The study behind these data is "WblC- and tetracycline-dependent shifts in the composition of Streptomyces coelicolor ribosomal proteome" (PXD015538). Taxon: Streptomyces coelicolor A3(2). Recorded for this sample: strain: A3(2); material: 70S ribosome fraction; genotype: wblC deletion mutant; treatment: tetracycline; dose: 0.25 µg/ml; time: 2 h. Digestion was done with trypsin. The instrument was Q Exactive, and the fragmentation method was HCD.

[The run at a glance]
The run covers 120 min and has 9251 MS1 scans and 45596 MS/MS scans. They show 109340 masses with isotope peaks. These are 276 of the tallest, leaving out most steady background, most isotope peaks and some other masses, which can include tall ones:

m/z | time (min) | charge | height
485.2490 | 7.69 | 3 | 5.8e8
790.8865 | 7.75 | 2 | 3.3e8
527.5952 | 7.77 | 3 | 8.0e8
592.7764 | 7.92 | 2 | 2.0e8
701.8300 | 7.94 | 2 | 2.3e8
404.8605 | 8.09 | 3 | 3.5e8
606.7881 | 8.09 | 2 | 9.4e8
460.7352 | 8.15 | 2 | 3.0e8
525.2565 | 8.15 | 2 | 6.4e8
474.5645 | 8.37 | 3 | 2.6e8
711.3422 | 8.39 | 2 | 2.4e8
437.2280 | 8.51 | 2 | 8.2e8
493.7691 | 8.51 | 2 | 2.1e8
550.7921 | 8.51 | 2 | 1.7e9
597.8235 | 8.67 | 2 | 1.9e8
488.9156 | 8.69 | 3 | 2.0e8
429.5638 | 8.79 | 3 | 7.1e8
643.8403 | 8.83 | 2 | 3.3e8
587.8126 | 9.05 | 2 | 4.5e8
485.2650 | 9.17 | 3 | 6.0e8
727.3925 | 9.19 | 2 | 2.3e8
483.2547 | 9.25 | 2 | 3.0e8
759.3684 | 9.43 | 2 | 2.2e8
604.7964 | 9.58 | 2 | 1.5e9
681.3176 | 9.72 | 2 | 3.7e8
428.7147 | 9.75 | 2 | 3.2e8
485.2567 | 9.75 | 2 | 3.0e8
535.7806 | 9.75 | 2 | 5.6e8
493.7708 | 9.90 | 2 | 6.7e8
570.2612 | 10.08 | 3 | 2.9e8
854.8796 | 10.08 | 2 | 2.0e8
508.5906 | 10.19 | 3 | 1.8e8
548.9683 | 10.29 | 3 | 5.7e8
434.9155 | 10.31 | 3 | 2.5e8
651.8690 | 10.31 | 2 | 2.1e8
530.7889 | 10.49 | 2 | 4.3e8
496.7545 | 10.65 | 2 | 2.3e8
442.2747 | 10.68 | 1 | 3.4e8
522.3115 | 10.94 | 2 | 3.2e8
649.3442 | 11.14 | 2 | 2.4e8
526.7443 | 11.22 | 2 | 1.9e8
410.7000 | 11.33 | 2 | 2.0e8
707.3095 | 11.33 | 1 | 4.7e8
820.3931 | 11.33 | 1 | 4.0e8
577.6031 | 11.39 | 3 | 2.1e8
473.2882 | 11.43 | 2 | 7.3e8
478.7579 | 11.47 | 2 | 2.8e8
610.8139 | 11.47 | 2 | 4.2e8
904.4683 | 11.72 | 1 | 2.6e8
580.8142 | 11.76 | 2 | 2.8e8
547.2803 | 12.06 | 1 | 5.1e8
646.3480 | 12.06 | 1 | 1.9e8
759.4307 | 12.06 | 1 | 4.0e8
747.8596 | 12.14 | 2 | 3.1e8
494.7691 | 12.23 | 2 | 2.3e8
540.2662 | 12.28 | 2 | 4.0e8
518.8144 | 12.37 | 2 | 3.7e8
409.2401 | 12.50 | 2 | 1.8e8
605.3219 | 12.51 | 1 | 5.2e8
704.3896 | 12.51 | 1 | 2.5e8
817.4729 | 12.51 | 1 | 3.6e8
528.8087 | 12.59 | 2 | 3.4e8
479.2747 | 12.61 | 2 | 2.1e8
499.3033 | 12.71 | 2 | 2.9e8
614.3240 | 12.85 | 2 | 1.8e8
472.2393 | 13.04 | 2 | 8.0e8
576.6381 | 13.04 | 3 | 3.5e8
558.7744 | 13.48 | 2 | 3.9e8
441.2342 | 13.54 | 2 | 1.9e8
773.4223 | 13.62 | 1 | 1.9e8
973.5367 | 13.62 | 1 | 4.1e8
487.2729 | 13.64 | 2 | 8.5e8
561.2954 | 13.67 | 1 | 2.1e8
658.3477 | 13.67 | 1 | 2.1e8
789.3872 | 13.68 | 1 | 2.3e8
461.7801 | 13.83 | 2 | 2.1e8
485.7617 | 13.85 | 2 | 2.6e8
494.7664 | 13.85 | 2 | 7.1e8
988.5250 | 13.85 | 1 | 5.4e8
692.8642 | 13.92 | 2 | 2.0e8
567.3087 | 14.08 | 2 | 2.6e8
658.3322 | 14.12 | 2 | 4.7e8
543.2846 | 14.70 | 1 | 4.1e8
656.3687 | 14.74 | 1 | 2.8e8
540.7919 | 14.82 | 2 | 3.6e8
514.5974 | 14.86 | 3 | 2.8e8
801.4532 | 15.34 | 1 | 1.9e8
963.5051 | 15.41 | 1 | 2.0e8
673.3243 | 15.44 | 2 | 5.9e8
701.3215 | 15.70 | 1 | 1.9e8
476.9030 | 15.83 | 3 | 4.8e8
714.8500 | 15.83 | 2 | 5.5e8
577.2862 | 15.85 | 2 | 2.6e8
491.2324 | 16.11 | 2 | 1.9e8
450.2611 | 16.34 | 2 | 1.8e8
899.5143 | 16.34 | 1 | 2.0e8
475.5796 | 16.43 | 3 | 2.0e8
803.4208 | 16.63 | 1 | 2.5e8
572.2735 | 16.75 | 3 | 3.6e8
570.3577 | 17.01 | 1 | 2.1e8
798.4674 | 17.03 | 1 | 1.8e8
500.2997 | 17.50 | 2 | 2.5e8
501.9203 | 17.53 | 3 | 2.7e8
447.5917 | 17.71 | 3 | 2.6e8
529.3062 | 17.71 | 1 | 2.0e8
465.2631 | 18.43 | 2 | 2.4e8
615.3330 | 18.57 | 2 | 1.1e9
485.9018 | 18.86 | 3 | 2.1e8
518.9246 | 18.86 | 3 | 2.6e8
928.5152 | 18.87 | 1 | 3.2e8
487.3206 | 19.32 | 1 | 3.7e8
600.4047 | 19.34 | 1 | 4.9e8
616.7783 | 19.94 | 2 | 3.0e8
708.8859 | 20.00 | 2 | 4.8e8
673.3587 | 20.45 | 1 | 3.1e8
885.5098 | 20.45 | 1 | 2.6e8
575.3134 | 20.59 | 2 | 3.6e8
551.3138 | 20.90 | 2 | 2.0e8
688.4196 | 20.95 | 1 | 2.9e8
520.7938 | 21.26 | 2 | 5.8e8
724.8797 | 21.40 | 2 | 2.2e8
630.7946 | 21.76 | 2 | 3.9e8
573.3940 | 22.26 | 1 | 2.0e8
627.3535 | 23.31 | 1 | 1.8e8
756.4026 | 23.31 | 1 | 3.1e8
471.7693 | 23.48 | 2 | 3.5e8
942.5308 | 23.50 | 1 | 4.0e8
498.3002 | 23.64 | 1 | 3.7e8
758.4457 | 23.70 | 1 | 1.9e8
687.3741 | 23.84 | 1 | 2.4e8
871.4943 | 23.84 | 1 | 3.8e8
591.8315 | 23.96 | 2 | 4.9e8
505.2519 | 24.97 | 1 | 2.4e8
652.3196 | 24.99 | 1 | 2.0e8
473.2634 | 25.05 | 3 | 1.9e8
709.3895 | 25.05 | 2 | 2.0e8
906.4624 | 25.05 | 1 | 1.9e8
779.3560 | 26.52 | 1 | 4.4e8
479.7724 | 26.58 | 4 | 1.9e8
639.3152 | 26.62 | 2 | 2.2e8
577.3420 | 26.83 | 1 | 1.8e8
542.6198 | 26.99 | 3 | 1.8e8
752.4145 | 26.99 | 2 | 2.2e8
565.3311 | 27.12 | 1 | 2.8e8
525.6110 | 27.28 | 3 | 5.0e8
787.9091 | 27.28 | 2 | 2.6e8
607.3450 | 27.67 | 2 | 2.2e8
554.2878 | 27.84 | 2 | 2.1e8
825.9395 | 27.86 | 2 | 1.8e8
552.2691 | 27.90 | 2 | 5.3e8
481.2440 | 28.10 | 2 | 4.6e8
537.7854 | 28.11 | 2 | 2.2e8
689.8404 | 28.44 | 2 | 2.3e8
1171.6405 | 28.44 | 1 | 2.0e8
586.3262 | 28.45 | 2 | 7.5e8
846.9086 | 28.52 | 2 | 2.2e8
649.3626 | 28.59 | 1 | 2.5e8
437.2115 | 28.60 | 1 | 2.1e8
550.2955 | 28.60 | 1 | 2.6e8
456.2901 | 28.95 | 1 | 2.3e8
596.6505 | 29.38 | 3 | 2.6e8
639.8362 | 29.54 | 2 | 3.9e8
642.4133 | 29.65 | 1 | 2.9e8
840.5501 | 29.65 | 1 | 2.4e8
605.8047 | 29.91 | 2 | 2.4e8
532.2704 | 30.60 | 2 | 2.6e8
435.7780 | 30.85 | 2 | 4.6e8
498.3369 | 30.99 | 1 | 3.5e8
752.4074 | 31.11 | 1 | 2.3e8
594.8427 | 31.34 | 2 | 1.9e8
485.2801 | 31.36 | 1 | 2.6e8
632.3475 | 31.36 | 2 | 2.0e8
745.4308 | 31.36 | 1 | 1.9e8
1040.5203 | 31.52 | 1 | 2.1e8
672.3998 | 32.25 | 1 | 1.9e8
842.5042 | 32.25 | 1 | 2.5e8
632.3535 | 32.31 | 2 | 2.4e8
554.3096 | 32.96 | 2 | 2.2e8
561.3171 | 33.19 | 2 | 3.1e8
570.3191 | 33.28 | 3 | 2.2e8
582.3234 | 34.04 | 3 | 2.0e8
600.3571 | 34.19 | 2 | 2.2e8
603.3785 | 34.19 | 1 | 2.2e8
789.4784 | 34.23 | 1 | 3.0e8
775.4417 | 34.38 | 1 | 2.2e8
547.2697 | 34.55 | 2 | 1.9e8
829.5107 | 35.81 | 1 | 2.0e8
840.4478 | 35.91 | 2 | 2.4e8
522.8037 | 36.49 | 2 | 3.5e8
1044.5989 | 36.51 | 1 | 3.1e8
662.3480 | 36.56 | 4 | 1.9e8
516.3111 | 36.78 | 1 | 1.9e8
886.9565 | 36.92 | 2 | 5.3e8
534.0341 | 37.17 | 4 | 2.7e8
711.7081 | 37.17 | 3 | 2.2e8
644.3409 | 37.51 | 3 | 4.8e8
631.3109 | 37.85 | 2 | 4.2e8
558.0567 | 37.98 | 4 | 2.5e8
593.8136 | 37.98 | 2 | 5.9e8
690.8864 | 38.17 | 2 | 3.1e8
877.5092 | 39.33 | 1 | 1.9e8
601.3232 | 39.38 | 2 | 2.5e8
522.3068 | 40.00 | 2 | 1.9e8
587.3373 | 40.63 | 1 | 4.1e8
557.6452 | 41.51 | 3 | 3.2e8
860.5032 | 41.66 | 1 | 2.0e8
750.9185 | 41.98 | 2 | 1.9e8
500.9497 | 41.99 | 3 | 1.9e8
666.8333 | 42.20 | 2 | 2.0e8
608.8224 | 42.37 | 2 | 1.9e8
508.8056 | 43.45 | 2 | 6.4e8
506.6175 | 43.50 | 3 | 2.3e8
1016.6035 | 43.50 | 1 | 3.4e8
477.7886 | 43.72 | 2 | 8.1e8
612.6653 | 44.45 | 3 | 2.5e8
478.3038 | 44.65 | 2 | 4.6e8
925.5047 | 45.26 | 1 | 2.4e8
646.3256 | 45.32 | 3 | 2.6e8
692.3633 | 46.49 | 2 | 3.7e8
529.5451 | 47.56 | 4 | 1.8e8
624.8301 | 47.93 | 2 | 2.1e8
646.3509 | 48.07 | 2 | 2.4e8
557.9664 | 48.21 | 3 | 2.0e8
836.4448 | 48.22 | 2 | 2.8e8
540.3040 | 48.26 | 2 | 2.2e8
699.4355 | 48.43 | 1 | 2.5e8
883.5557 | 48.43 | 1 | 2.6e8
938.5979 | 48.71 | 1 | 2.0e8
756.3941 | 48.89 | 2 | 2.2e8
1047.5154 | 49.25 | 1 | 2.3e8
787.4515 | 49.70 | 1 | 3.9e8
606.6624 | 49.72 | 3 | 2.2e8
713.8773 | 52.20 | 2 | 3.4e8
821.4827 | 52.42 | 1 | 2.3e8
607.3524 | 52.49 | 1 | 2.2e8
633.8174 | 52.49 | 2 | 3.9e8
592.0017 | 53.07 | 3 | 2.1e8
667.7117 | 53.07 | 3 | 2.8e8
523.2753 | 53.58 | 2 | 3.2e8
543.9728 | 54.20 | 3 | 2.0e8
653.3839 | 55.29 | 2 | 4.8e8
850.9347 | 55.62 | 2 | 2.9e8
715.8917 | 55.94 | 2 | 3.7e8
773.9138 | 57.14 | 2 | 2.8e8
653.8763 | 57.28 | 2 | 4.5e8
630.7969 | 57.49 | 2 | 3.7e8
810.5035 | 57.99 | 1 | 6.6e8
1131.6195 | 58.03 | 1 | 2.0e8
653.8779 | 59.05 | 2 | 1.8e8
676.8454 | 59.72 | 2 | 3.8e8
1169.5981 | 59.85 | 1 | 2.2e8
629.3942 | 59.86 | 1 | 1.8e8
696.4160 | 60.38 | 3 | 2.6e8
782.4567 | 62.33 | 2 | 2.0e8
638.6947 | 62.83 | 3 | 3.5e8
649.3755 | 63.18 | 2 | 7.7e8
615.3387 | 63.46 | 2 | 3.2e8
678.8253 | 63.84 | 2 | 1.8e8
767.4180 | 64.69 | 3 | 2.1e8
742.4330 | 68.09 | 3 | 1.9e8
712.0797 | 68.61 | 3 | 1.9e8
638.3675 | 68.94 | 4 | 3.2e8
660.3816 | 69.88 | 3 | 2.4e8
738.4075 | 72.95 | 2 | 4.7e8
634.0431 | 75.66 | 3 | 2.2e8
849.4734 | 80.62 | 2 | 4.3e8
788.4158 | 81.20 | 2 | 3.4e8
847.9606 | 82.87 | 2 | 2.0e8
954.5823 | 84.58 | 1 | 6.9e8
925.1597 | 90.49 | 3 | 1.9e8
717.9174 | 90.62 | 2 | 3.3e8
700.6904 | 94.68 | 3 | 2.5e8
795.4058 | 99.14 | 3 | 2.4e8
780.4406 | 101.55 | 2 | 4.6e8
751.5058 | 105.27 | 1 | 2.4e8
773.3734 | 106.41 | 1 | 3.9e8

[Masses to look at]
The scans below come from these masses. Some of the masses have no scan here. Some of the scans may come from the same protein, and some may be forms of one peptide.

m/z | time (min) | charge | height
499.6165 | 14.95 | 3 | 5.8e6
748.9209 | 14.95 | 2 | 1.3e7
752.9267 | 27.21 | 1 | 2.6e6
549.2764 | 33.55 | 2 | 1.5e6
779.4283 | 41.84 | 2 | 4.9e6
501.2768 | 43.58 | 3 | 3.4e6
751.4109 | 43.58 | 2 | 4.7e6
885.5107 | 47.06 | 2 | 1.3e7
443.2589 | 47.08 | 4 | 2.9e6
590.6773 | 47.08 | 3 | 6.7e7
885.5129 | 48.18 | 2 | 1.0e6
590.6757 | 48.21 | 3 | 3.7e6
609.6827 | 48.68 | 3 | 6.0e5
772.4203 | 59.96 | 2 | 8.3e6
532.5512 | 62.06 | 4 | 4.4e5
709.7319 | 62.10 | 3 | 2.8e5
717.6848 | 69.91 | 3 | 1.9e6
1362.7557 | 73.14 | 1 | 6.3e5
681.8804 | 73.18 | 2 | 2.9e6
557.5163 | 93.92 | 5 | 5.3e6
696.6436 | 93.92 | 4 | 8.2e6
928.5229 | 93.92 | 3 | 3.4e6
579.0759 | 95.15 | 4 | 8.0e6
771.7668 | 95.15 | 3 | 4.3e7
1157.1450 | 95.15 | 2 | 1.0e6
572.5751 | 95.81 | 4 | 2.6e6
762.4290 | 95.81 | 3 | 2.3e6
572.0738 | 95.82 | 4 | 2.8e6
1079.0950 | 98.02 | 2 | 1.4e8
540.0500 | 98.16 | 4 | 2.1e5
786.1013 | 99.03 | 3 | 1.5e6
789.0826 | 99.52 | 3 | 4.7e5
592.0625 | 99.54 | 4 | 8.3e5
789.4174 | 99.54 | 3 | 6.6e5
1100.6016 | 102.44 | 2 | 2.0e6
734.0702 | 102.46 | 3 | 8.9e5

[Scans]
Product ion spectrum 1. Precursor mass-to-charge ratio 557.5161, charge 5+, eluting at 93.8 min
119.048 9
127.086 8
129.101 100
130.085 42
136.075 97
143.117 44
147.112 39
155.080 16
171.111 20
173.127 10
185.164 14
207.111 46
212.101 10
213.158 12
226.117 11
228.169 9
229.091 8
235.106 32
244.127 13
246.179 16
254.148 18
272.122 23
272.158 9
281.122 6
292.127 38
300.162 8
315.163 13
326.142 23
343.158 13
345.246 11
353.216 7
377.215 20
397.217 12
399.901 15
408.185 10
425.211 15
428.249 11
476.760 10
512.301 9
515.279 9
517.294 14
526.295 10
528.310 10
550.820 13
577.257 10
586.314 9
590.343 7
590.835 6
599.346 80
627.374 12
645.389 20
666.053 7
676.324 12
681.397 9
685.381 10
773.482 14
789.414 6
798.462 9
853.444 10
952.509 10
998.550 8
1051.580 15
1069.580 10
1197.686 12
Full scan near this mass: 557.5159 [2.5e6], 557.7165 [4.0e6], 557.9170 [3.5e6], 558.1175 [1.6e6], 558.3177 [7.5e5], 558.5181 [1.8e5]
Marked peaks:
- int(PG-CO), 127.086
- y1-H2O, 129.101
- y1-NH3, 130.085
- immonium Y, 136.075
- int(GI-CO), 143.117
- y1, 147.112
- int(PG), 155.080
- int(GI), 171.111
- y3 2+, 173.127
- int(VI-CO), 185.164
- a2, 207.111
- int(PGG), 212.101
- int(VI), 213.158
- y2-H2O, 228.169
- int(GGN), 229.091
- b2, 235.106
- int(KD), 244.127
- y2, 246.179
- int(VAT-H2O), 254.148
- int(GDV), 272.122
- int(VAT), 272.158
- b3, 292.127
- int(KDA), 315.163
- int(PGGN), 326.142
- int(GIGD), 343.158
- y3, 345.246
- y12 3+, 399.901
- int(PGGNV), 425.211
- int(KDAI), 428.249
- y5, 517.294
- y11 2+, 550.820
- b6, 577.257
- y12-H2O 2+, 590.343
- y12-NH3 2+, 590.835
- y12 2+, 599.346
- y6-H2O, 627.374
- y6, 645.389
- b7, 676.324
- y7, 773.482
- b8, 789.414
- y12, 1197.686
Suggested sequence: YAGIGDVIVATVKDAIPGGNVKKGDVVK (probable)
From: Large ribosomal subunit protein uL14 (rplN, Q9L0D0)

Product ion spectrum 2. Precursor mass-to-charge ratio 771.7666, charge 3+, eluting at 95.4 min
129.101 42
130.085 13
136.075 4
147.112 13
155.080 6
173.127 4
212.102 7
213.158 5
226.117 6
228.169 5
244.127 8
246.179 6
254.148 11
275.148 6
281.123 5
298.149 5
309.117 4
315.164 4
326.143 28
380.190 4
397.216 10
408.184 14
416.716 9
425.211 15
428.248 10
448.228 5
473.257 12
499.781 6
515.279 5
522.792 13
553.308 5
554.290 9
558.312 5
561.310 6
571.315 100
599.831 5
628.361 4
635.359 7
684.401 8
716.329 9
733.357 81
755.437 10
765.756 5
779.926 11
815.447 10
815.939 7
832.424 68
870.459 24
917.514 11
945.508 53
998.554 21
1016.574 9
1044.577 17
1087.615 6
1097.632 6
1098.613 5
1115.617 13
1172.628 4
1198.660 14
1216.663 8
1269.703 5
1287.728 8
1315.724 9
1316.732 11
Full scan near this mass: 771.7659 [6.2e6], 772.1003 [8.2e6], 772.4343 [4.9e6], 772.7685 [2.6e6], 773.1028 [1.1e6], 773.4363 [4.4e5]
Marked peaks:
- y1-H2O, 129.101
- y1-NH3, 130.085
- immonium Y, 136.075
- y1, 147.112
- int(PG), 155.080
- int(PGG), 212.102
- int(VI), 213.158
- y2-H2O, 228.169
- int(KD), 244.127
- y2, 246.179
- int(KDA), 315.164
- int(PGGN), 326.143
- b8 2+, 416.716
- int(PGGNV), 425.211
- int(KDAI), 428.248
- b4, 448.228
- b9 2+, 473.257
- y10 2+, 499.781
- b10 2+, 522.792
- y6-NH3, 554.290
- b11 2+, 558.312
- b5, 561.310
- y6, 571.315
- y12 2+, 599.831
- y13 2+, 635.359
- y7, 684.401
- b7-NH3, 716.329
- b7, 733.357
- y8, 755.437
- p-H2O 3+, 765.756
- b15 2+, 779.926
- b16 2+, 815.447
- b8, 832.424
- y9, 870.459
- a9, 917.514
- b9, 945.508
- y10, 998.554
- a10, 1016.574
- b10, 1044.577
- a11, 1087.615
- y11, 1097.632
- b11, 1115.617
- y12, 1198.660
- b12, 1216.663
- y13, 1269.703
- a13, 1287.728
- b13, 1315.724
- b13 M+1, 1316.732
Suggested sequence: RYAGIGDVIVATVKDAIPGGNVK (secure)
From: Large ribosomal subunit protein uL14 (rplN, Q9L0D0)

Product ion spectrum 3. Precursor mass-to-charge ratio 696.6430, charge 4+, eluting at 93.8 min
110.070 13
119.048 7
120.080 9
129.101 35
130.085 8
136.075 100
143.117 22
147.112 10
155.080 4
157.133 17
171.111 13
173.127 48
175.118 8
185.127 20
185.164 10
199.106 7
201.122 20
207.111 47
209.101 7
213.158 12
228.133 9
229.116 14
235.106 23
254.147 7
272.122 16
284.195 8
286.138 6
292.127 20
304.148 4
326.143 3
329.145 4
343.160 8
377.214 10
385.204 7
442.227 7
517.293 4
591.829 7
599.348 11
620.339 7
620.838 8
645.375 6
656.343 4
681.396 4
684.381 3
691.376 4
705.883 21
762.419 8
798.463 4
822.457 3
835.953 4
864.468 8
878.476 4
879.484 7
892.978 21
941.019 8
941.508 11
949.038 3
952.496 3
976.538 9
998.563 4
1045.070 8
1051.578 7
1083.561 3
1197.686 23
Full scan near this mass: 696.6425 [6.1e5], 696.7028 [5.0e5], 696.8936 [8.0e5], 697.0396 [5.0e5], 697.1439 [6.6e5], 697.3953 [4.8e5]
The same neutral mass as scan 1, in a different charge state and at about the same time. Recurring here: that scan's b2, b3, y1, y3 2+, y5, y12 and y12 2+.
Marked peaks:
- y1-H2O, 129.101
- y1-NH3, 130.085
- immonium Y, 136.075
- y1, 147.112
- y3 2+, 173.127
- a2, 207.111
- int(GIG), 228.133
- b2, 235.106
- int(GDV), 272.122
- int(IVA), 284.195
- int(IGD), 286.138
- b3, 292.127
- int(PGGN), 326.143
- int(GIGD), 343.160
- int(IGDV), 385.204
- y5, 517.293
- y12 2+, 599.348
- b10-H2O, 941.508
- y12, 1197.686
Suggested sequence: YAGIGDVIVATVKDAIPGGNVKKGDVVK (uncertain)
From: Large ribosomal subunit protein uL14 (rplN, Q9L0D0), if the peptide is right

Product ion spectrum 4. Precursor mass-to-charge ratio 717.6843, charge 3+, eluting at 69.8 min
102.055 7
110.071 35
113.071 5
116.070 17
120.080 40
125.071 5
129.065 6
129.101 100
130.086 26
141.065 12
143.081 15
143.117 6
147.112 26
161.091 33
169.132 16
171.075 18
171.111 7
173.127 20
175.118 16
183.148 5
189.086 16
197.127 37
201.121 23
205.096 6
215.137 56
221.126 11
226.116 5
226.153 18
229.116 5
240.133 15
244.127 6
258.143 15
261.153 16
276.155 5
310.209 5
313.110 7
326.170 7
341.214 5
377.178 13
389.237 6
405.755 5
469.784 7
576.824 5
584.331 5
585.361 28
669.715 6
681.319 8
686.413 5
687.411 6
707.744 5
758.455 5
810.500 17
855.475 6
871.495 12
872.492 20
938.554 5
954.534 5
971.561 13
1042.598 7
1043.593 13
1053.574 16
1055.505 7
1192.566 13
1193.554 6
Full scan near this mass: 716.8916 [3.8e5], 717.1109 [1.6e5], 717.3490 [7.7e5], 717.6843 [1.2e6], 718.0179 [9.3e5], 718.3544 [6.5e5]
Marked peaks:
- immonium H, 110.071
- immonium F, 120.080
- y1-H2O, 129.101
- y1-NH3, 130.086
- y1, 147.112
- a2, 161.091
- b2-H2O, 171.075
- b2, 189.086
- int(GTV-H2O), 240.133
- y2-NH3, 244.127
- int(GTV), 258.143
- y2, 261.153
- int(VVAA), 341.214
- y6, 681.319
- y10, 1055.505
- y11, 1192.566
Suggested sequence: TSDGGTVVAAVHGGFISFADNK selected as M+1 (probable)
From: ATP synthase epsilon chain (atpC, P0A2Z6)

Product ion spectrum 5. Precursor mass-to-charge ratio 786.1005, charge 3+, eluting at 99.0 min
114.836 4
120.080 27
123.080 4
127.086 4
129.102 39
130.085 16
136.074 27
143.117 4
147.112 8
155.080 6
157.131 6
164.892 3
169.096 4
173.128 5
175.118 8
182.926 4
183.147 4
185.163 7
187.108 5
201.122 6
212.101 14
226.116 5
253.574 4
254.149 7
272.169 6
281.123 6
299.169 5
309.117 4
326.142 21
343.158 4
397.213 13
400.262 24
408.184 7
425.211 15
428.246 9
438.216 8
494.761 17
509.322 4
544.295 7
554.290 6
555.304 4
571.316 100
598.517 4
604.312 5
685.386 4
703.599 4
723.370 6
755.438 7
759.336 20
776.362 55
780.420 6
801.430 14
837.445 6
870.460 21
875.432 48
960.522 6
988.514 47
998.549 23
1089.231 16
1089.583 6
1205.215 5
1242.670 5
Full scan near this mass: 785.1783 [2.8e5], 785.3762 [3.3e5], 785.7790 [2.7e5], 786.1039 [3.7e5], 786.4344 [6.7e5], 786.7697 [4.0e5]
Marked peaks:
- int(PG-CO), 127.086
- y1-H2O, 129.102
- y1-NH3, 130.085
- immonium Y, 136.074
- y1, 147.112
- int(PG), 155.080
- int(TV-CO), 173.128
- int(TV), 201.122
- int(PGG), 212.101
- int(AGIG), 299.169
- int(PGGN), 326.142
- int(GIGD), 343.158
- int(PGGNV), 425.211
- int(KDAI), 428.246
- b8 2+, 438.216
- b9 2+, 494.761
- b10 2+, 544.295
- y6-NH3, 554.290
- y6, 571.316
- b5, 604.312
- y8, 755.438
- b7-NH3, 759.336
- b7, 776.362
- p-NH3 3+, 780.420
- b15 2+, 801.430
- y9, 870.460
- b8, 875.432
- a9, 960.522
- b9, 988.514
- y10, 998.549
Suggested sequence: (carb)-RYAGIGDVIVATVKDAIPGGNVK (outside chance)
From: Large ribosomal subunit protein uL14 (rplN, Q9L0D0), if the peptide is right

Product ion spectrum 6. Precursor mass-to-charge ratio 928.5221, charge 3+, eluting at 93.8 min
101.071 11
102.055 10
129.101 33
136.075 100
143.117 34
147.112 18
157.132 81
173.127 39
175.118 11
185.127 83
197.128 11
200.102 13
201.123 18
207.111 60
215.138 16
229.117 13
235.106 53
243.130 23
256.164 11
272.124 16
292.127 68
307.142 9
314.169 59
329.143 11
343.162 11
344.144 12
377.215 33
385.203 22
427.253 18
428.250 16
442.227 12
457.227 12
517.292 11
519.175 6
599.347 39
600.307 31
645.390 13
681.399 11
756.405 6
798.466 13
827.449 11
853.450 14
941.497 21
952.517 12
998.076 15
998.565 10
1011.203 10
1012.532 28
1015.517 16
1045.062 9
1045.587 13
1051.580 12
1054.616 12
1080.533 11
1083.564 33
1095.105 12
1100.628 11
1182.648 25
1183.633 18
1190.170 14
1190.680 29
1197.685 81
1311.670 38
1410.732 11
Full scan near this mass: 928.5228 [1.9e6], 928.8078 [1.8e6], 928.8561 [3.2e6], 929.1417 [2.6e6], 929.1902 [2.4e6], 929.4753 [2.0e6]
The same neutral mass as scan 1, at another charge and at about the same time. Recurring here: that scan's b2, b3, y1, y3 2+, y5, y6, y12 and y12 2+.
Marked peaks:
- y1-H2O, 129.101
- immonium Y, 136.075
- y1, 147.112
- y3 2+, 173.127
- a2, 207.111
- b2, 235.106
- int(GDV), 272.124
- b3, 292.127
- int(IGDV), 385.203
- int(KDAI), 428.250
- y5, 517.292
- y12 2+, 599.347
- y6, 645.390
- b10-H2O, 941.497
- y20 2+, 998.076
- y21 2+, 1054.616
- y11, 1100.628
- y24 2+, 1190.170
- y24 2+ M+1, 1190.680
- y12, 1197.685
Suggested sequence: YAGIGDVIVATVKDAIPGGNVKKGDVVK (probable)
From: Large ribosomal subunit protein uL14 (rplN, Q9L0D0)
Probably co-isolated: ALELAQEYDLDLVEVAANARPPVC(cam)K (3+), giving b2 185.127, y2 307.142, b3 314.169, b4 427.253, y7 827.449, y9 1012.532, y10 1083.564, y12 1311.670, y13 1410.732

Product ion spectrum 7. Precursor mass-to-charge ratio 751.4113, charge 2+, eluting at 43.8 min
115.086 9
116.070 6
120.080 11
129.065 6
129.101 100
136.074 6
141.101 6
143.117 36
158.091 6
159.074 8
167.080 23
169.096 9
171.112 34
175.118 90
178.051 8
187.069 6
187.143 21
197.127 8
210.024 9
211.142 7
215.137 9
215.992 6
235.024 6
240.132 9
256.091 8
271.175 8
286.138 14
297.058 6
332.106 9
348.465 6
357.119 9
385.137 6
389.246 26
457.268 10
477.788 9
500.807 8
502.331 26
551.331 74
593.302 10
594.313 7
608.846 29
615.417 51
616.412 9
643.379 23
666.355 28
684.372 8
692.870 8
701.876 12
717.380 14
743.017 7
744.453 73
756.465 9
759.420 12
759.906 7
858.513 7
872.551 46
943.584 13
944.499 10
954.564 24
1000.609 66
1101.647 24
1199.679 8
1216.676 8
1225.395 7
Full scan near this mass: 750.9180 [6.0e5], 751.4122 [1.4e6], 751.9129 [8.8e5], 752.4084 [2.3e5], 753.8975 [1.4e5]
Marked peaks:
- int(GA), 129.065
- a2, 143.117
- y1-NH3, 158.091
- int(TG), 159.074
- b2, 171.112
- y1, 175.118
- int(AD), 187.069
- int(LT-CO), 187.143
- int(LT-H2O), 197.127
- int(LT), 215.137
- y2-NH3, 271.175
- b3, 286.138
- int(DN(deam)T), 332.106
- y3, 389.246
- y9 2+, 500.807
- y4, 502.331
- y10 2+, 551.331
- y11 2+, 608.846
- y5, 615.417
- y12 2+, 666.355
- y13-H2O 2+, 692.870
- y13 2+, 701.876
- y6, 744.453
- y7, 872.551
- y8, 943.584
- y9, 1000.609
- y10, 1101.647
- y11, 1216.676
Suggested sequence: VADN(deam)TGAKEILTIR (secure)
From: Large ribosomal subunit protein uL14 (rplN, Q9L0D0)

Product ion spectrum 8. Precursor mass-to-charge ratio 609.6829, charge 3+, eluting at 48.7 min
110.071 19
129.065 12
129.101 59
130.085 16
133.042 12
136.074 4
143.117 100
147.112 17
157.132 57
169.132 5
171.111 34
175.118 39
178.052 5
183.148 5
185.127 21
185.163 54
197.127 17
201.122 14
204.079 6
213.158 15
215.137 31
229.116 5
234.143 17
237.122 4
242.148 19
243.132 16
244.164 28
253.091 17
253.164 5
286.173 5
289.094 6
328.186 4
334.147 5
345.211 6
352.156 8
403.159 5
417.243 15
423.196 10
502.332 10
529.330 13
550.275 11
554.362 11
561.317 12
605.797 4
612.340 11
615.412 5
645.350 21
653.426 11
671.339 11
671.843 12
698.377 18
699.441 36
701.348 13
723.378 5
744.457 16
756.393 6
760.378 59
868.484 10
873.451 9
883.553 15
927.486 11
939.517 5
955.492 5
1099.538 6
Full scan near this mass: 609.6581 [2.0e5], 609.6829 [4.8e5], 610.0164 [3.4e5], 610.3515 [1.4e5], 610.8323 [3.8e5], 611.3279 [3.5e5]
Marked peaks: -
Suggested sequence: no peptide assigned

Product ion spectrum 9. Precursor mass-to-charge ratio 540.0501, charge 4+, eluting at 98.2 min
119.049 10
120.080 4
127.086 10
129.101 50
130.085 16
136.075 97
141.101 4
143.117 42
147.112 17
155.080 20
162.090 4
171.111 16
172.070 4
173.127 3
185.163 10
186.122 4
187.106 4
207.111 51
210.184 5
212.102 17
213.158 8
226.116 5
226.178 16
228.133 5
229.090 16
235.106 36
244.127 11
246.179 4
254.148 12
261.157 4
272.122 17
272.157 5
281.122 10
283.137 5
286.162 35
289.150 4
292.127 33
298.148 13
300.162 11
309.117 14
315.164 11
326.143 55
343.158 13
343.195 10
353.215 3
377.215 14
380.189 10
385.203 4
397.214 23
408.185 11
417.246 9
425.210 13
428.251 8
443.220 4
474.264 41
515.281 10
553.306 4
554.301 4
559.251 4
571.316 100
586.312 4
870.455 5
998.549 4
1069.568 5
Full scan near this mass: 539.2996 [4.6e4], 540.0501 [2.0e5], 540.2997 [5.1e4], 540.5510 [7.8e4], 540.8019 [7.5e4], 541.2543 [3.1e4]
Compared with scan 2, the neutral mass is about 156.11 Da lighter. Shared peaks include that scan's y1, y2, y6, y9 and y10. Shifted by that mass: scan 2's b4 to 292.127 (b3 here).
Marked peaks:
- int(PG-CO), 127.086
- y1-H2O, 129.101
- y1-NH3, 130.085
- immonium Y, 136.075
- int(GI-CO), 143.117
- y1, 147.112
- int(PG), 155.080
- int(GI), 171.111
- int(GN), 172.070
- int(VI-CO), 185.163
- a2, 207.111
- int(PGG), 212.102
- int(VI), 213.158
- int(GIG), 228.133
- int(GGN), 229.090
- b2, 235.106
- int(KD), 244.127
- y2, 246.179
- int(VAT-H2O), 254.148
- int(GDV), 272.122
- int(VAT), 272.157
- y6 2+, 286.162
- b3, 292.127
- int(KDA), 315.164
- int(PGGN), 326.143
- int(GIGD), 343.158
- y3-NH3, 343.195
- int(IGDV), 385.203
- y4, 417.246
- int(PGGNV), 425.210
- y5, 474.264
- b6-H2O, 559.251
- y6, 571.316
- y9, 870.455
- y10, 998.549
Suggested sequence: YAGIGDVIVATVKDAIPGGNVK (probable)
From: Large ribosomal subunit protein uL14 (rplN, Q9L0D0)

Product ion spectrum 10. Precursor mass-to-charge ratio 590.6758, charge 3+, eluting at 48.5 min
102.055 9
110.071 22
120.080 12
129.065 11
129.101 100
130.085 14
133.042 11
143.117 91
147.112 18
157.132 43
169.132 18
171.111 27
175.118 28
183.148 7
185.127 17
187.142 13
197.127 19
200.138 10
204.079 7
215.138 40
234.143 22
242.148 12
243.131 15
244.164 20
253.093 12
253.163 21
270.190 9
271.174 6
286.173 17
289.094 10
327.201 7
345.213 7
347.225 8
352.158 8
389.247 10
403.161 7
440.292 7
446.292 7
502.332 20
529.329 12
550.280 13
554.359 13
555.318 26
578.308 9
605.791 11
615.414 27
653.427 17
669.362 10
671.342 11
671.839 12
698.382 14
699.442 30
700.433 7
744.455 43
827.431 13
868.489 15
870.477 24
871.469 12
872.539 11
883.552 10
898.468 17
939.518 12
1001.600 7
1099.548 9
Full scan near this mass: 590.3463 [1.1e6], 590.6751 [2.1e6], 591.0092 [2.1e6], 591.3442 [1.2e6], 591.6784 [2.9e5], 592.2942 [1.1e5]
Compared with scan 7, this peptide measures about 268.20 Da heavier. Recurring here: scan 7's y1, y3, y4, y5, y6 and y7.
Marked peaks:
- immonium E, 102.055
- y1, 175.118
- b2-NH3, 253.163
- b2, 270.190
- y2-NH3, 271.174
- y3, 389.247
- b4, 440.292
- y4, 502.332
- b5, 555.318
- b11 2+, 578.308
- y5, 615.414
- b6, 669.362
- y6, 744.455
- b8, 827.431
- a9, 870.477
- y7, 872.539
- b9, 898.468
Suggested sequence: LRVADNTGAKEILTIR (secure)
From: Large ribosomal subunit protein uL14 (rplN, Q9L0D0)

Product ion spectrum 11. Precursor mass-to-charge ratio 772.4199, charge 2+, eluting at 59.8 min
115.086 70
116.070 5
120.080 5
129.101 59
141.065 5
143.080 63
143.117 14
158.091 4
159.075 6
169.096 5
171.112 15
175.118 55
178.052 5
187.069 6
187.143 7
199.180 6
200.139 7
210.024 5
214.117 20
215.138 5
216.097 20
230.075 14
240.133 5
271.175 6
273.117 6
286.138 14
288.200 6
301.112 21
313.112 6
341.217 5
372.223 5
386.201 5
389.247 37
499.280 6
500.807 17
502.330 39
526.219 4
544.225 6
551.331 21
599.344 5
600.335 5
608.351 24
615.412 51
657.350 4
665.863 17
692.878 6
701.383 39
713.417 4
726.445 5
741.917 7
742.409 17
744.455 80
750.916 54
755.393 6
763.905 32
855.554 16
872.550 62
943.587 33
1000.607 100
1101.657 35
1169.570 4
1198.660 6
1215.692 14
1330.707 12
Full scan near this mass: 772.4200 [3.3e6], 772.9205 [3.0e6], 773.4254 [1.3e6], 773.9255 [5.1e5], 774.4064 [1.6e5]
Compared with scan 7, the neutral mass is about 42.02 Da heavier. The peaks in common include scan 7's y5, y6, y7, y8, y9, y9 2+, y10 and y10 2+.
Marked peaks:
- a1, 115.086
- int(TG-H2O), 141.065
- b1, 143.080
- y1-NH3, 158.091
- int(TG), 159.075
- y1, 175.118
- int(AD), 187.069
- int(LT-CO), 187.143
- int(AK), 200.139
- b2, 214.117
- int(LT), 215.138
- int(NT), 216.097
- int(DN), 230.075
- y2-NH3, 271.175
- int(NTG), 273.117
- y2, 288.200
- int(ADN), 301.112
- y3-NH3, 372.223
- int(GAKE), 386.201
- y3, 389.247
- y9 2+, 500.807
- y4, 502.330
- b5-H2O, 526.219
- y10 2+, 551.331
- y11-H2O 2+, 599.344
- y11 2+, 608.351
- y5, 615.412
- y12-NH3 2+, 657.350
- y12 2+, 665.863
- y13 2+, 701.383
- y6-H2O, 726.445
- y6, 744.455
- p-NH3 2+, 763.905
- y7, 872.550
- y8, 943.587
- y9, 1000.607
- y10, 1101.657
- y11-NH3, 1198.660
- y11, 1215.692
Suggested sequence: (carb)-VADNTGAKEILTIR (probable)
From: Large ribosomal subunit protein uL14 (rplN, Q9L0D0)

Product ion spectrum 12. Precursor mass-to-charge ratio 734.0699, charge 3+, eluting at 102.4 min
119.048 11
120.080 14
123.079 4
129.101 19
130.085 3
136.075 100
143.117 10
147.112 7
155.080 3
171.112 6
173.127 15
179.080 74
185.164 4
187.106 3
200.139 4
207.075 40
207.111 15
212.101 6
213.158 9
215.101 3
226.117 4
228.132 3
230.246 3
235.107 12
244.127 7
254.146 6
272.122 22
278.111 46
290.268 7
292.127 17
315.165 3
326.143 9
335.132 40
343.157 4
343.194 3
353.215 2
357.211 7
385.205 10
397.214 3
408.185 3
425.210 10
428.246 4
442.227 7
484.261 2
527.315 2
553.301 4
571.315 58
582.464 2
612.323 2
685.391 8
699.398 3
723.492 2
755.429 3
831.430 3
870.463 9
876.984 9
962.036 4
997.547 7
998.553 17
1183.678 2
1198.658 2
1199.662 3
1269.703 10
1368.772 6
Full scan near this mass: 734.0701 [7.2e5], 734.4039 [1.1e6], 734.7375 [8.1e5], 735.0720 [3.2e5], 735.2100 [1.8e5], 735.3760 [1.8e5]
Relative to scan 9, this peptide measures about 43.02 Da heavier. Shared peaks include scan 9's y1, y6, y9 and y10.
Marked peaks:
- y1-H2O, 129.101
- y1-NH3, 130.085
- immonium Y, 136.075
- int(GI-CO), 143.117
- y1, 147.112
- int(PG), 155.080
- int(GI), 171.112
- a1, 179.080
- int(VI-CO), 185.164
- int(DV-CO), 187.106
- b1, 207.075
- int(PGG), 212.101
- int(VI), 213.158
- int(DV), 215.101
- int(GIG), 228.132
- int(KD), 244.127
- int(GDV), 272.122
- b2, 278.111
- int(KDA), 315.165
- int(PGGN), 326.143
- b3, 335.132
- int(GIGD), 343.157
- y3-NH3, 343.194
- int(IGDV), 385.205
- int(PGGNV), 425.210
- int(KDAI), 428.246
- y6, 571.315
- y8, 755.429
- y9, 870.463
- y18 2+, 876.984
- y20 2+, 962.036
- y10, 998.553
- y12, 1198.658
- y12 M+1, 1199.662
- y13, 1269.703
- y14, 1368.772
Suggested sequence: (carb)-YAGIGDVIVATVKDAIPGGNVK (probable)
From: Large ribosomal subunit protein uL14 (rplN, Q9L0D0)

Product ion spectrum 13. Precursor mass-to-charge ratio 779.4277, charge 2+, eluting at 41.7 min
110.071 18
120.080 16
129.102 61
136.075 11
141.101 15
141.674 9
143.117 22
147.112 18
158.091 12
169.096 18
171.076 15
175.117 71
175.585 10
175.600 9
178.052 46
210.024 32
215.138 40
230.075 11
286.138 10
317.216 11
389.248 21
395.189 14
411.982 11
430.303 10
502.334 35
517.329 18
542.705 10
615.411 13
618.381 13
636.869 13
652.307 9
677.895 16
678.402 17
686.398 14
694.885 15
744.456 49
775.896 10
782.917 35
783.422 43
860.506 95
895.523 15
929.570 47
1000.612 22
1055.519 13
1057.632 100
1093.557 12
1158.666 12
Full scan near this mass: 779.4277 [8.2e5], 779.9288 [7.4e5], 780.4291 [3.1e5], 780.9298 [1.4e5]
Compared with scan 11, the neutral mass is about 14.02 Da heavier. Shared peaks include scan 11's y1, y3, y4, y5 and y6.
Marked peaks:
- a2, 143.117
- y1-NH3, 158.091
- y1, 175.117
- b3, 286.138
- y3, 389.248
- y4, 502.334
- y5, 615.411
- y11 2+, 636.869
- y6, 744.456
- y7, 929.570
- y8, 1000.612
- y9, 1057.632
- y10, 1158.666
Suggested sequence: VADNTGAK(cam)EILTIR (favoured)
From: Large ribosomal subunit protein uL14 (rplN, Q9L0D0), if the peptide is right

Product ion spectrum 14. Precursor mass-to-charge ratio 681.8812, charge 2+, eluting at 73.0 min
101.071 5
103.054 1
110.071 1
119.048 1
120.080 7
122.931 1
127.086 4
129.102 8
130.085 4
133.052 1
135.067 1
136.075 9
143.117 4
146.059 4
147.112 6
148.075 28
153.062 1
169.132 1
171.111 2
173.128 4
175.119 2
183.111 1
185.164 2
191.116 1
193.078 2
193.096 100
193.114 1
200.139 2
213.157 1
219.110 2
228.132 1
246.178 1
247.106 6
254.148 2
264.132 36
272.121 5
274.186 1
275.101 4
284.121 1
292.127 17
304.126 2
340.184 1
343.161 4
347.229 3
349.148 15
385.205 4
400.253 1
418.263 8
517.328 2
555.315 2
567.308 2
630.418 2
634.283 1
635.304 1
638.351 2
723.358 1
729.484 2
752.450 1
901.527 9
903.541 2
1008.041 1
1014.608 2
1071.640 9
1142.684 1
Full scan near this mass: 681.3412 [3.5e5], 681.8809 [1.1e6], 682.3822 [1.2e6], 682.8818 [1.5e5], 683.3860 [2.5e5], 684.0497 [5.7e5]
Marked peaks:
- y1-H2O, 129.102
- y1-NH3, 130.085
- immonium Y, 136.075
- int(GI-CO), 143.117
- y1, 147.112
- int(GI), 171.111
- int(VI-CO), 185.164
- a1, 193.096
- int(VI), 213.157
- int(GIG), 228.132
- y2, 246.178
- a2, 264.132
- int(GDV), 272.121
- b2, 292.127
- int(GIGD), 343.161
- y3, 347.229
- b3, 349.148
- int(IGDV), 385.205
- y4-H2O, 400.253
- y4, 418.263
- y5, 517.328
- y6, 630.418
- b6, 634.283
- y7, 729.484
- y9, 901.527
- y10, 1014.608
- y11, 1071.640
- y12, 1142.684
Suggested sequence: (cam)-YAGIGDVIVATVK (probable)
From: Large ribosomal subunit protein uL14 (rplN, Q9L0D0)

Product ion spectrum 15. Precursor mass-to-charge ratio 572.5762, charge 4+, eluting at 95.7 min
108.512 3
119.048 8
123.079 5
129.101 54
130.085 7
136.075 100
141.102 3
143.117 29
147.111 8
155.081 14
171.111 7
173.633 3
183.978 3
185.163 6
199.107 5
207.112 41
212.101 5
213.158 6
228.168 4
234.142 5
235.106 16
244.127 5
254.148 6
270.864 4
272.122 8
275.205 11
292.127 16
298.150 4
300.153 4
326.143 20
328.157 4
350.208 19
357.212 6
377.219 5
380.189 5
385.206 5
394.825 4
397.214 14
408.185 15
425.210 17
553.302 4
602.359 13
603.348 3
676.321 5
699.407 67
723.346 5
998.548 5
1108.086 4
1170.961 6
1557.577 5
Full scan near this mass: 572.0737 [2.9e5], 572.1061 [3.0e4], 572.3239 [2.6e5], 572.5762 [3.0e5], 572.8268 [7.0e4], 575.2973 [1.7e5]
Marked peaks:
- y1-H2O, 129.101
- y1-NH3, 130.085
- immonium Y, 136.075
- int(GI-CO), 143.117
- y1, 147.111
- int(PG), 155.081
- int(GI), 171.111
- int(VI-CO), 185.163
- a2, 207.112
- int(PGG), 212.101
- int(VI), 213.158
- int(VK), 228.168
- b2, 235.106
- int(KD), 244.127
- int(GDV), 272.122
- y2, 275.205
- b3, 292.127
- int(DAI), 300.153
- int(PGGN), 326.143
- int(GGNV), 328.157
- y7 2+, 350.208
- int(IGDV), 385.206
- int(PGGNV), 425.210
- int(PGGNVK), 553.302
- y6, 602.359
- b7, 676.321
- y7, 699.407
- y10, 998.548
Suggested sequence: YAGIGDVIVATVKDAIPGGNVKK selected as M+2 (probable)
From: Large ribosomal subunit protein uL14 (rplN, Q9L0D0)

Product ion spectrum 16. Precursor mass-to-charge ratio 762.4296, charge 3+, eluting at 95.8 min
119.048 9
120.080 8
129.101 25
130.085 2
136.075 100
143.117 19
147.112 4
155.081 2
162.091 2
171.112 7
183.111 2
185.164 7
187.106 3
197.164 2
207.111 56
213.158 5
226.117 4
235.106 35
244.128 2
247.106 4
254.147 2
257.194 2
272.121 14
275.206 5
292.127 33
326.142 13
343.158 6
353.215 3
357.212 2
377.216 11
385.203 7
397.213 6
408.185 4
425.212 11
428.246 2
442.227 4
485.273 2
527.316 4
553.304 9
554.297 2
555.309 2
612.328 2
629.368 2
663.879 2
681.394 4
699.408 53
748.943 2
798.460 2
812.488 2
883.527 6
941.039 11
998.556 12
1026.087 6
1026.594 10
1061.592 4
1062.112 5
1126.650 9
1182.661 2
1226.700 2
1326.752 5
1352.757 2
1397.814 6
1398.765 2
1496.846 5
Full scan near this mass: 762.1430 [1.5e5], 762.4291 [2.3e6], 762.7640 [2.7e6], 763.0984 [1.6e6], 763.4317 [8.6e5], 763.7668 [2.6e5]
Against scan 9, the neutral mass is about 128.10 Da heavier. Shared peaks include scan 9's b2, b3 and y1. Shifted by that mass: scan 9's y6 to 699.408 (y7 here), y9 to 998.556 (y10 here), y10 to 1126.650 (y11 here).
Marked peaks:
- y1-H2O, 129.101
- y1-NH3, 130.085
- immonium Y, 136.075
- int(GI-CO), 143.117
- y1, 147.112
- int(PG), 155.081
- int(GI), 171.112
- int(VI-CO), 185.164
- a2, 207.111
- int(VI), 213.158
- b2, 235.106
- int(KD), 244.128
- y2-H2O, 257.194
- int(GDV), 272.121
- y2, 275.206
- b3, 292.127
- int(PGGN), 326.142
- int(GIGD), 343.158
- int(IGDV), 385.203
- int(PGGNV), 425.212
- int(KDAI), 428.246
- int(PGGNVK), 553.304
- y11-NH3 2+, 555.309
- y13 2+, 663.879
- y7, 699.408
- y15 2+, 748.943
- y8, 812.488
- y9, 883.527
- y19 2+, 941.039
- y10, 998.556
- y21 2+, 1026.087
- y21 2+ M+1, 1026.594
- y11, 1126.650
- y13, 1326.752
- y14, 1397.814
Suggested sequence: YAGIGDVIVATVKDAIPGGNVKK (secure)
From: Large ribosomal subunit protein uL14 (rplN, Q9L0D0)

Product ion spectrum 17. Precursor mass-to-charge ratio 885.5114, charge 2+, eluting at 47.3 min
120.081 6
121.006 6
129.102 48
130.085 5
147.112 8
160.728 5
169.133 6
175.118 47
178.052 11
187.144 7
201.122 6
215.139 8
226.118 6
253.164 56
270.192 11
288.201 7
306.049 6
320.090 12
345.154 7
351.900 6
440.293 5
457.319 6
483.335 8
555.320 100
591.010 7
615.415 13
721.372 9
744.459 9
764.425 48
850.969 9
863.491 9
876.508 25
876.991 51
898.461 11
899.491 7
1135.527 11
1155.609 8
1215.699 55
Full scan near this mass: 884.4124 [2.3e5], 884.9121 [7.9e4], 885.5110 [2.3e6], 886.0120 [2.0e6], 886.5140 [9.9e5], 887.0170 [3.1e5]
Same neutral mass as scan 10, at another charge. Shared peaks include that scan's b2, b4, b5, b9, y1, y5 and y6.
Marked peaks:
- y1, 175.118
- int(LT-CO), 187.144
- int(LT), 215.139
- b2-NH3, 253.164
- b2, 270.192
- y2, 288.201
- b4, 440.293
- b5, 555.320
- y5, 615.415
- y6, 744.459
- p-H2O 2+, 876.508
- p-NH3 2+, 876.991
- b9, 898.461
- b11, 1155.609
- y11, 1215.699
Suggested sequence: LRVADNTGAKEILTIR (secure)
From: Large ribosomal subunit protein uL14 (rplN, Q9L0D0)

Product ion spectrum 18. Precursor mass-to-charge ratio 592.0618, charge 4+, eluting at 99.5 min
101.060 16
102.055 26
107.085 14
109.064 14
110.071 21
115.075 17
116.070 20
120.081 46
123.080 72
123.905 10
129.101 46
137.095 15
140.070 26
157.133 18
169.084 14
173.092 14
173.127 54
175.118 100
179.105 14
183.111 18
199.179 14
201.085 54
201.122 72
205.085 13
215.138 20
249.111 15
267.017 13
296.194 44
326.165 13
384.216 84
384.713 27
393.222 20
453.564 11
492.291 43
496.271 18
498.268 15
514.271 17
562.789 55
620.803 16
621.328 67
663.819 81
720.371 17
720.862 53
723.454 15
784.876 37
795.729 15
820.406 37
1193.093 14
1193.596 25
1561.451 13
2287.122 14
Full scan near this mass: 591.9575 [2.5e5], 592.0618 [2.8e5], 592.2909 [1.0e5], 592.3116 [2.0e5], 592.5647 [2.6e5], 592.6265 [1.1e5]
Marked peaks:
- immonium E, 102.055
- immonium H, 110.071
- int(AE-CO), 173.092
- a2, 173.127
- y1, 175.118
- b2-H2O, 183.111
- int(AE), 201.085
- b2, 201.122
- b3-H2O, 296.194
- y5-NH3 2+, 326.165
- y6 2+, 384.216
- y8 2+, 498.268
- y4-NH3, 514.271
- y9 2+, 562.789
- y11 2+, 663.819
- y12 2+, 720.371
- y13 2+, 784.876
- y14 2+, 820.406
Suggested sequence: LSLLAEVAELSDEIDVHRAER (probable)
From: ATP synthase epsilon chain (atpC, P0A2Z6)

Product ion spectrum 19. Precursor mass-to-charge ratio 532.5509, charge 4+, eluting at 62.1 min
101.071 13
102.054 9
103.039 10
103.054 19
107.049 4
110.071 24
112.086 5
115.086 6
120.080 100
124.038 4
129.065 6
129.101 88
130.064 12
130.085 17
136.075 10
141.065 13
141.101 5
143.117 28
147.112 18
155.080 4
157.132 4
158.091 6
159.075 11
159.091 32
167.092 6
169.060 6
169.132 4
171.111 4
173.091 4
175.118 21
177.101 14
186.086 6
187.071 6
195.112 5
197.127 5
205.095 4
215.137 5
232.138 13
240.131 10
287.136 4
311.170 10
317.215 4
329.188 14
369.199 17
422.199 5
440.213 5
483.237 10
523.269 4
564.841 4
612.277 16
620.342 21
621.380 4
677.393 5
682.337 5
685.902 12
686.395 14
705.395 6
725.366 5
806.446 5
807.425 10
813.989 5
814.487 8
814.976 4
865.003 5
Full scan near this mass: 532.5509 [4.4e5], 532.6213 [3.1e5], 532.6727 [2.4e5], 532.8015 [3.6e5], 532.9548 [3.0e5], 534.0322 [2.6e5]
Marked peaks:
- immonium E, 102.054
- immonium R-NH3, 112.086
- a2, 143.117
- y1-NH3, 158.091
- b2, 171.111
- y1, 175.118
- y2, 232.138
- y11 2+, 564.841
- y12 2+, 621.380
- y13-NH3 2+, 677.393
- y13 2+, 685.902
Suggested sequence: VADNTGAKEILTIRVLGGSGR (probable)
From: Large ribosomal subunit protein uL14 (rplN, Q9L0D0)
Probably co-isolated: EAKEELFNLRFQAATGQLENHGR (5+), giving y3 369.199, y4 483.237, y5 612.277, y6 725.366

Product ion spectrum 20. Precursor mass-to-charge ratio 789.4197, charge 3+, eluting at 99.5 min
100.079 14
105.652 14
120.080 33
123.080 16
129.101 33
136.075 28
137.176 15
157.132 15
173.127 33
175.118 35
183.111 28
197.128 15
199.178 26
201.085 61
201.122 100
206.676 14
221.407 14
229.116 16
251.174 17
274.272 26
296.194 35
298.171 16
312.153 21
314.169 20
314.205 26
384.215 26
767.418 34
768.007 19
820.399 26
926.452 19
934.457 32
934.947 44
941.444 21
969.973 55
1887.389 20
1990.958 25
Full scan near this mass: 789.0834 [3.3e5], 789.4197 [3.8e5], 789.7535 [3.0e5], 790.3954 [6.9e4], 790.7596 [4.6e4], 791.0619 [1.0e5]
Marked peaks:
- a2, 173.127
- y1, 175.118
- b2-H2O, 183.111
- int(AE), 201.085
- b2, 201.122
- int(EV), 229.116
- b3-H2O, 296.194
- int(LAE), 314.169
- b3, 314.205
- y6 2+, 384.215
- y6, 767.418
- y14 2+, 820.399
- y16 2+, 934.457
- y17 2+, 969.973
Suggested sequence: LSLLAEVAELSDEIDVHRAER selected as M+1 (probable)
From: ATP synthase epsilon chain (atpC, P0A2Z6)

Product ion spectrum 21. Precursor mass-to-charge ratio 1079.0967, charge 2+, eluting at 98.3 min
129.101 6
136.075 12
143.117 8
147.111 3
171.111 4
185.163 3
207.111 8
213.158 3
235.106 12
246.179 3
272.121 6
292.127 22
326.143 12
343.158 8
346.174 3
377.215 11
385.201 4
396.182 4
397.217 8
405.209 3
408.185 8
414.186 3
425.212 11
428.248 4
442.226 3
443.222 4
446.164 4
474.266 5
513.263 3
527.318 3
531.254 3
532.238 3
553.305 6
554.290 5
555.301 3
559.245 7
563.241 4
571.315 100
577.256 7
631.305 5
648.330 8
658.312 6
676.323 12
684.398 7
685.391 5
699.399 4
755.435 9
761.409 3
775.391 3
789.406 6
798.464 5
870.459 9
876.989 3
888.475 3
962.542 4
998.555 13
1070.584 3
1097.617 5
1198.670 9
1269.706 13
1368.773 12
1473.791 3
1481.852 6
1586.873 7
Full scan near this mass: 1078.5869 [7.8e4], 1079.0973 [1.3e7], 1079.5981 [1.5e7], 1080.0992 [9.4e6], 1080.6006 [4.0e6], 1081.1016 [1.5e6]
The same neutral mass as scan 9, in a different charge state and at about the same time. The peaks in common include that scan's b2, b3, y1, y2, y5, y6, y9 and y10.
Marked peaks:
- y1-H2O, 129.101
- immonium Y, 136.075
- int(GI-CO), 143.117
- y1, 147.111
- int(GI), 171.111
- int(VI-CO), 185.163
- a2, 207.111
- int(VI), 213.158
- b2, 235.106
- y2, 246.179
- int(GDV), 272.121
- b3, 292.127
- int(PGGN), 326.143
- int(GIGD), 343.158
- a4, 377.215
- b4, 405.209
- int(PGGNV), 425.212
- int(KDAI), 428.248
- y5, 474.266
- y6-NH3, 554.290
- b6-H2O, 559.245
- y6, 571.315
- b6, 577.256
- a7, 648.330
- b7-H2O, 658.312
- b7, 676.323
- y7, 684.398
- y8, 755.435
- a8, 761.409
- b8, 789.406
- y9, 870.459
- y18 2+, 876.989
- b9, 888.475
- y10, 998.555
- p-NH3 2+, 1070.584
- y11, 1097.617
- y12, 1198.670
- y13, 1269.706
- y14, 1368.773
- b15, 1473.791
- y15, 1481.852
- b16, 1586.873
Suggested sequence: YAGIGDVIVATVKDAIPGGNVK (secure)
From: Large ribosomal subunit protein uL14 (rplN, Q9L0D0)

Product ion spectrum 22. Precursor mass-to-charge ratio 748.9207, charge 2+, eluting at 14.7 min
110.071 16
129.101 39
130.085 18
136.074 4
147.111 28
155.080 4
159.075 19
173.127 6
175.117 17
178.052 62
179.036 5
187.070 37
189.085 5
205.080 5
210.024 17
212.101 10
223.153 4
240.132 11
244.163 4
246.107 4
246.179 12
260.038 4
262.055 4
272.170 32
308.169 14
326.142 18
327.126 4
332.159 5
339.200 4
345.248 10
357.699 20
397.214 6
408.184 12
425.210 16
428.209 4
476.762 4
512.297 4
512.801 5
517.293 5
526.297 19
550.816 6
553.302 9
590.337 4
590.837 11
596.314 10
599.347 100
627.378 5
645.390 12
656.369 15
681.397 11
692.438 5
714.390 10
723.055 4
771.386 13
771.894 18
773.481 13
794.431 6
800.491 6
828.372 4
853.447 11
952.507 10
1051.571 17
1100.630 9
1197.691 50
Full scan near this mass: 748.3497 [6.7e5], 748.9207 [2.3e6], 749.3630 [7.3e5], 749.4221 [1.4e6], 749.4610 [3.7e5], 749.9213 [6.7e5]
Compared with scan 1, this peptide measures about 1286.72 Da lighter. Recurring here: that scan's y2, y3, y5, y6, y7, y11 2+, y12 and y12 2+.
Marked peaks:
- y1-H2O, 129.101
- y1-NH3, 130.085
- y1, 147.111
- a2, 159.075
- b2, 187.070
- int(PGG), 212.101
- y2, 246.179
- int(PGGN), 326.142
- int(AIPG), 339.200
- y3, 345.248
- int(PGGNV), 425.210
- y5, 517.293
- y11 2+, 550.816
- int(PGGNVK), 553.302
- y12-H2O 2+, 590.337
- y12-NH3 2+, 590.837
- y12 2+, 599.347
- y6-H2O, 627.378
- y6, 645.390
- y7, 773.481
- y11, 1100.630
- y12, 1197.691
Suggested sequence: DAIPGGNVKKGDVVK (secure)
From: Large ribosomal subunit protein uL14 (rplN, Q9L0D0)

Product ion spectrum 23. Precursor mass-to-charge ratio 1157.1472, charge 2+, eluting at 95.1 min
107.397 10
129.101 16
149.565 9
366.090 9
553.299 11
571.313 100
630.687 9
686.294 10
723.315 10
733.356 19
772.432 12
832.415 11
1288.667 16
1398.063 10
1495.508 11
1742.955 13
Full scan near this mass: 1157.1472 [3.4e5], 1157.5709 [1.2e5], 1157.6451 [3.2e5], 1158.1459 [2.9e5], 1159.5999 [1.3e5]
Same neutral mass as scan 2, in a different charge state and at about the same time. Recurring here: scan 2's b7, b8 and y6.
Marked peaks:
- y1-H2O, 129.101
- y6, 571.313
- b7, 733.356
- b8, 832.415
- b17, 1742.955
Suggested sequence: RYAGIGDVIVATVKDAIPGGNVK (uncertain)
From: Large ribosomal subunit protein uL14 (rplN, Q9L0D0), if the peptide is right

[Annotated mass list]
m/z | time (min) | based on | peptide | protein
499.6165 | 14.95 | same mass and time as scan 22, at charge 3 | DAIPGGNVKKGDVVK | rplN
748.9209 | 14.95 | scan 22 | DAIPGGNVKKGDVVK | rplN
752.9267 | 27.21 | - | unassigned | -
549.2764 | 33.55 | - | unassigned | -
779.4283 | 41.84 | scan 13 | VADNTGAK(cam)EILTIR (uncertain) | rplN, if the peptide is right
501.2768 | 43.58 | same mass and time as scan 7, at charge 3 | VADN(deam)TGAKEILTIR | rplN
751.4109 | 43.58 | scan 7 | VADN(deam)TGAKEILTIR | rplN
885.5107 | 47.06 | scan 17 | LRVADNTGAKEILTIR | rplN
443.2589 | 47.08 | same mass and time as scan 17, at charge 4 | LRVADNTGAKEILTIR | rplN
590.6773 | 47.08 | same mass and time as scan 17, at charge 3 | LRVADNTGAKEILTIR | rplN
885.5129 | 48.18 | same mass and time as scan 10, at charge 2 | LRVADNTGAKEILTIR | rplN
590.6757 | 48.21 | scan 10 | LRVADNTGAKEILTIR | rplN
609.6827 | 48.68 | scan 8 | unassigned | -
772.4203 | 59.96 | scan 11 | (carb)-VADNTGAKEILTIR | rplN
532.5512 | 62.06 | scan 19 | VADNTGAKEILTIRVLGGSGR | rplN
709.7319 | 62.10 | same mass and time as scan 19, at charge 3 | VADNTGAKEILTIRVLGGSGR | rplN
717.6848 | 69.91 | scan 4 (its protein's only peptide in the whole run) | TSDGGTVVAAVHGGFISFADNK selected as M+1 | atpC (rests on one peptide)
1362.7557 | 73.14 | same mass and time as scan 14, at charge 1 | (cam)-YAGIGDVIVATVK | rplN
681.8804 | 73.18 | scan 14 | (cam)-YAGIGDVIVATVK | rplN
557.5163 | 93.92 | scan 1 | YAGIGDVIVATVKDAIPGGNVKKGDVVK | rplN
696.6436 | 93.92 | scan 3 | YAGIGDVIVATVKDAIPGGNVKKGDVVK (uncertain) | rplN, if the peptide is right
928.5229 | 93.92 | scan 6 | YAGIGDVIVATVKDAIPGGNVKKGDVVK | rplN
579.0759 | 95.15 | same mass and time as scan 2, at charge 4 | RYAGIGDVIVATVKDAIPGGNVK | rplN
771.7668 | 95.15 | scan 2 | RYAGIGDVIVATVKDAIPGGNVK | rplN
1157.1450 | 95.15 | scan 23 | RYAGIGDVIVATVKDAIPGGNVK (uncertain) | rplN, if the peptide is right
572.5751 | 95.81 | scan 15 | YAGIGDVIVATVKDAIPGGNVKK selected as M+2 | rplN
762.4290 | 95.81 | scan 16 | YAGIGDVIVATVKDAIPGGNVKK | rplN
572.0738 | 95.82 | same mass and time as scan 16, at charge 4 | YAGIGDVIVATVKDAIPGGNVKK | rplN
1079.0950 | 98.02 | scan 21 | YAGIGDVIVATVKDAIPGGNVK | rplN
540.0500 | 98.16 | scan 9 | YAGIGDVIVATVKDAIPGGNVK | rplN
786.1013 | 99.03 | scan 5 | (carb)-RYAGIGDVIVATVKDAIPGGNVK (only a guess) | rplN, if the peptide is right
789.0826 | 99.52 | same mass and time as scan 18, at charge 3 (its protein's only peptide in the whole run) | LSLLAEVAELSDEIDVHRAER | atpC (rests on one peptide)
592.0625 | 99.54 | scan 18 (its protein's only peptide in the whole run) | LSLLAEVAELSDEIDVHRAER | atpC (rests on one peptide)
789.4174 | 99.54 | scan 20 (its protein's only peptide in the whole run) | LSLLAEVAELSDEIDVHRAER selected as M+1 | atpC (rests on one peptide)
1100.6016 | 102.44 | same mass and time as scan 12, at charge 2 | (carb)-YAGIGDVIVATVKDAIPGGNVK | rplN
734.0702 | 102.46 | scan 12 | (carb)-YAGIGDVIVATVKDAIPGGNVK | rplN

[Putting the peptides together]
- Scans 1, 2, 6, 7, 9, 10, 11, 12, 14, 15, 16, 17, 19, 21 and 22: 9 peptides of Large ribosomal subunit protein uL14 (rplN, Q9L0D0). These scans cover residues 8-59 of its 122 residues. Scans 3, 5, 13 and 23 may belong here too.
- Scans 4, 18 and 20: 2 peptides of ATP synthase epsilon chain (atpC, P0A2Z6). These scans cover residues 55-97 of its 124 residues.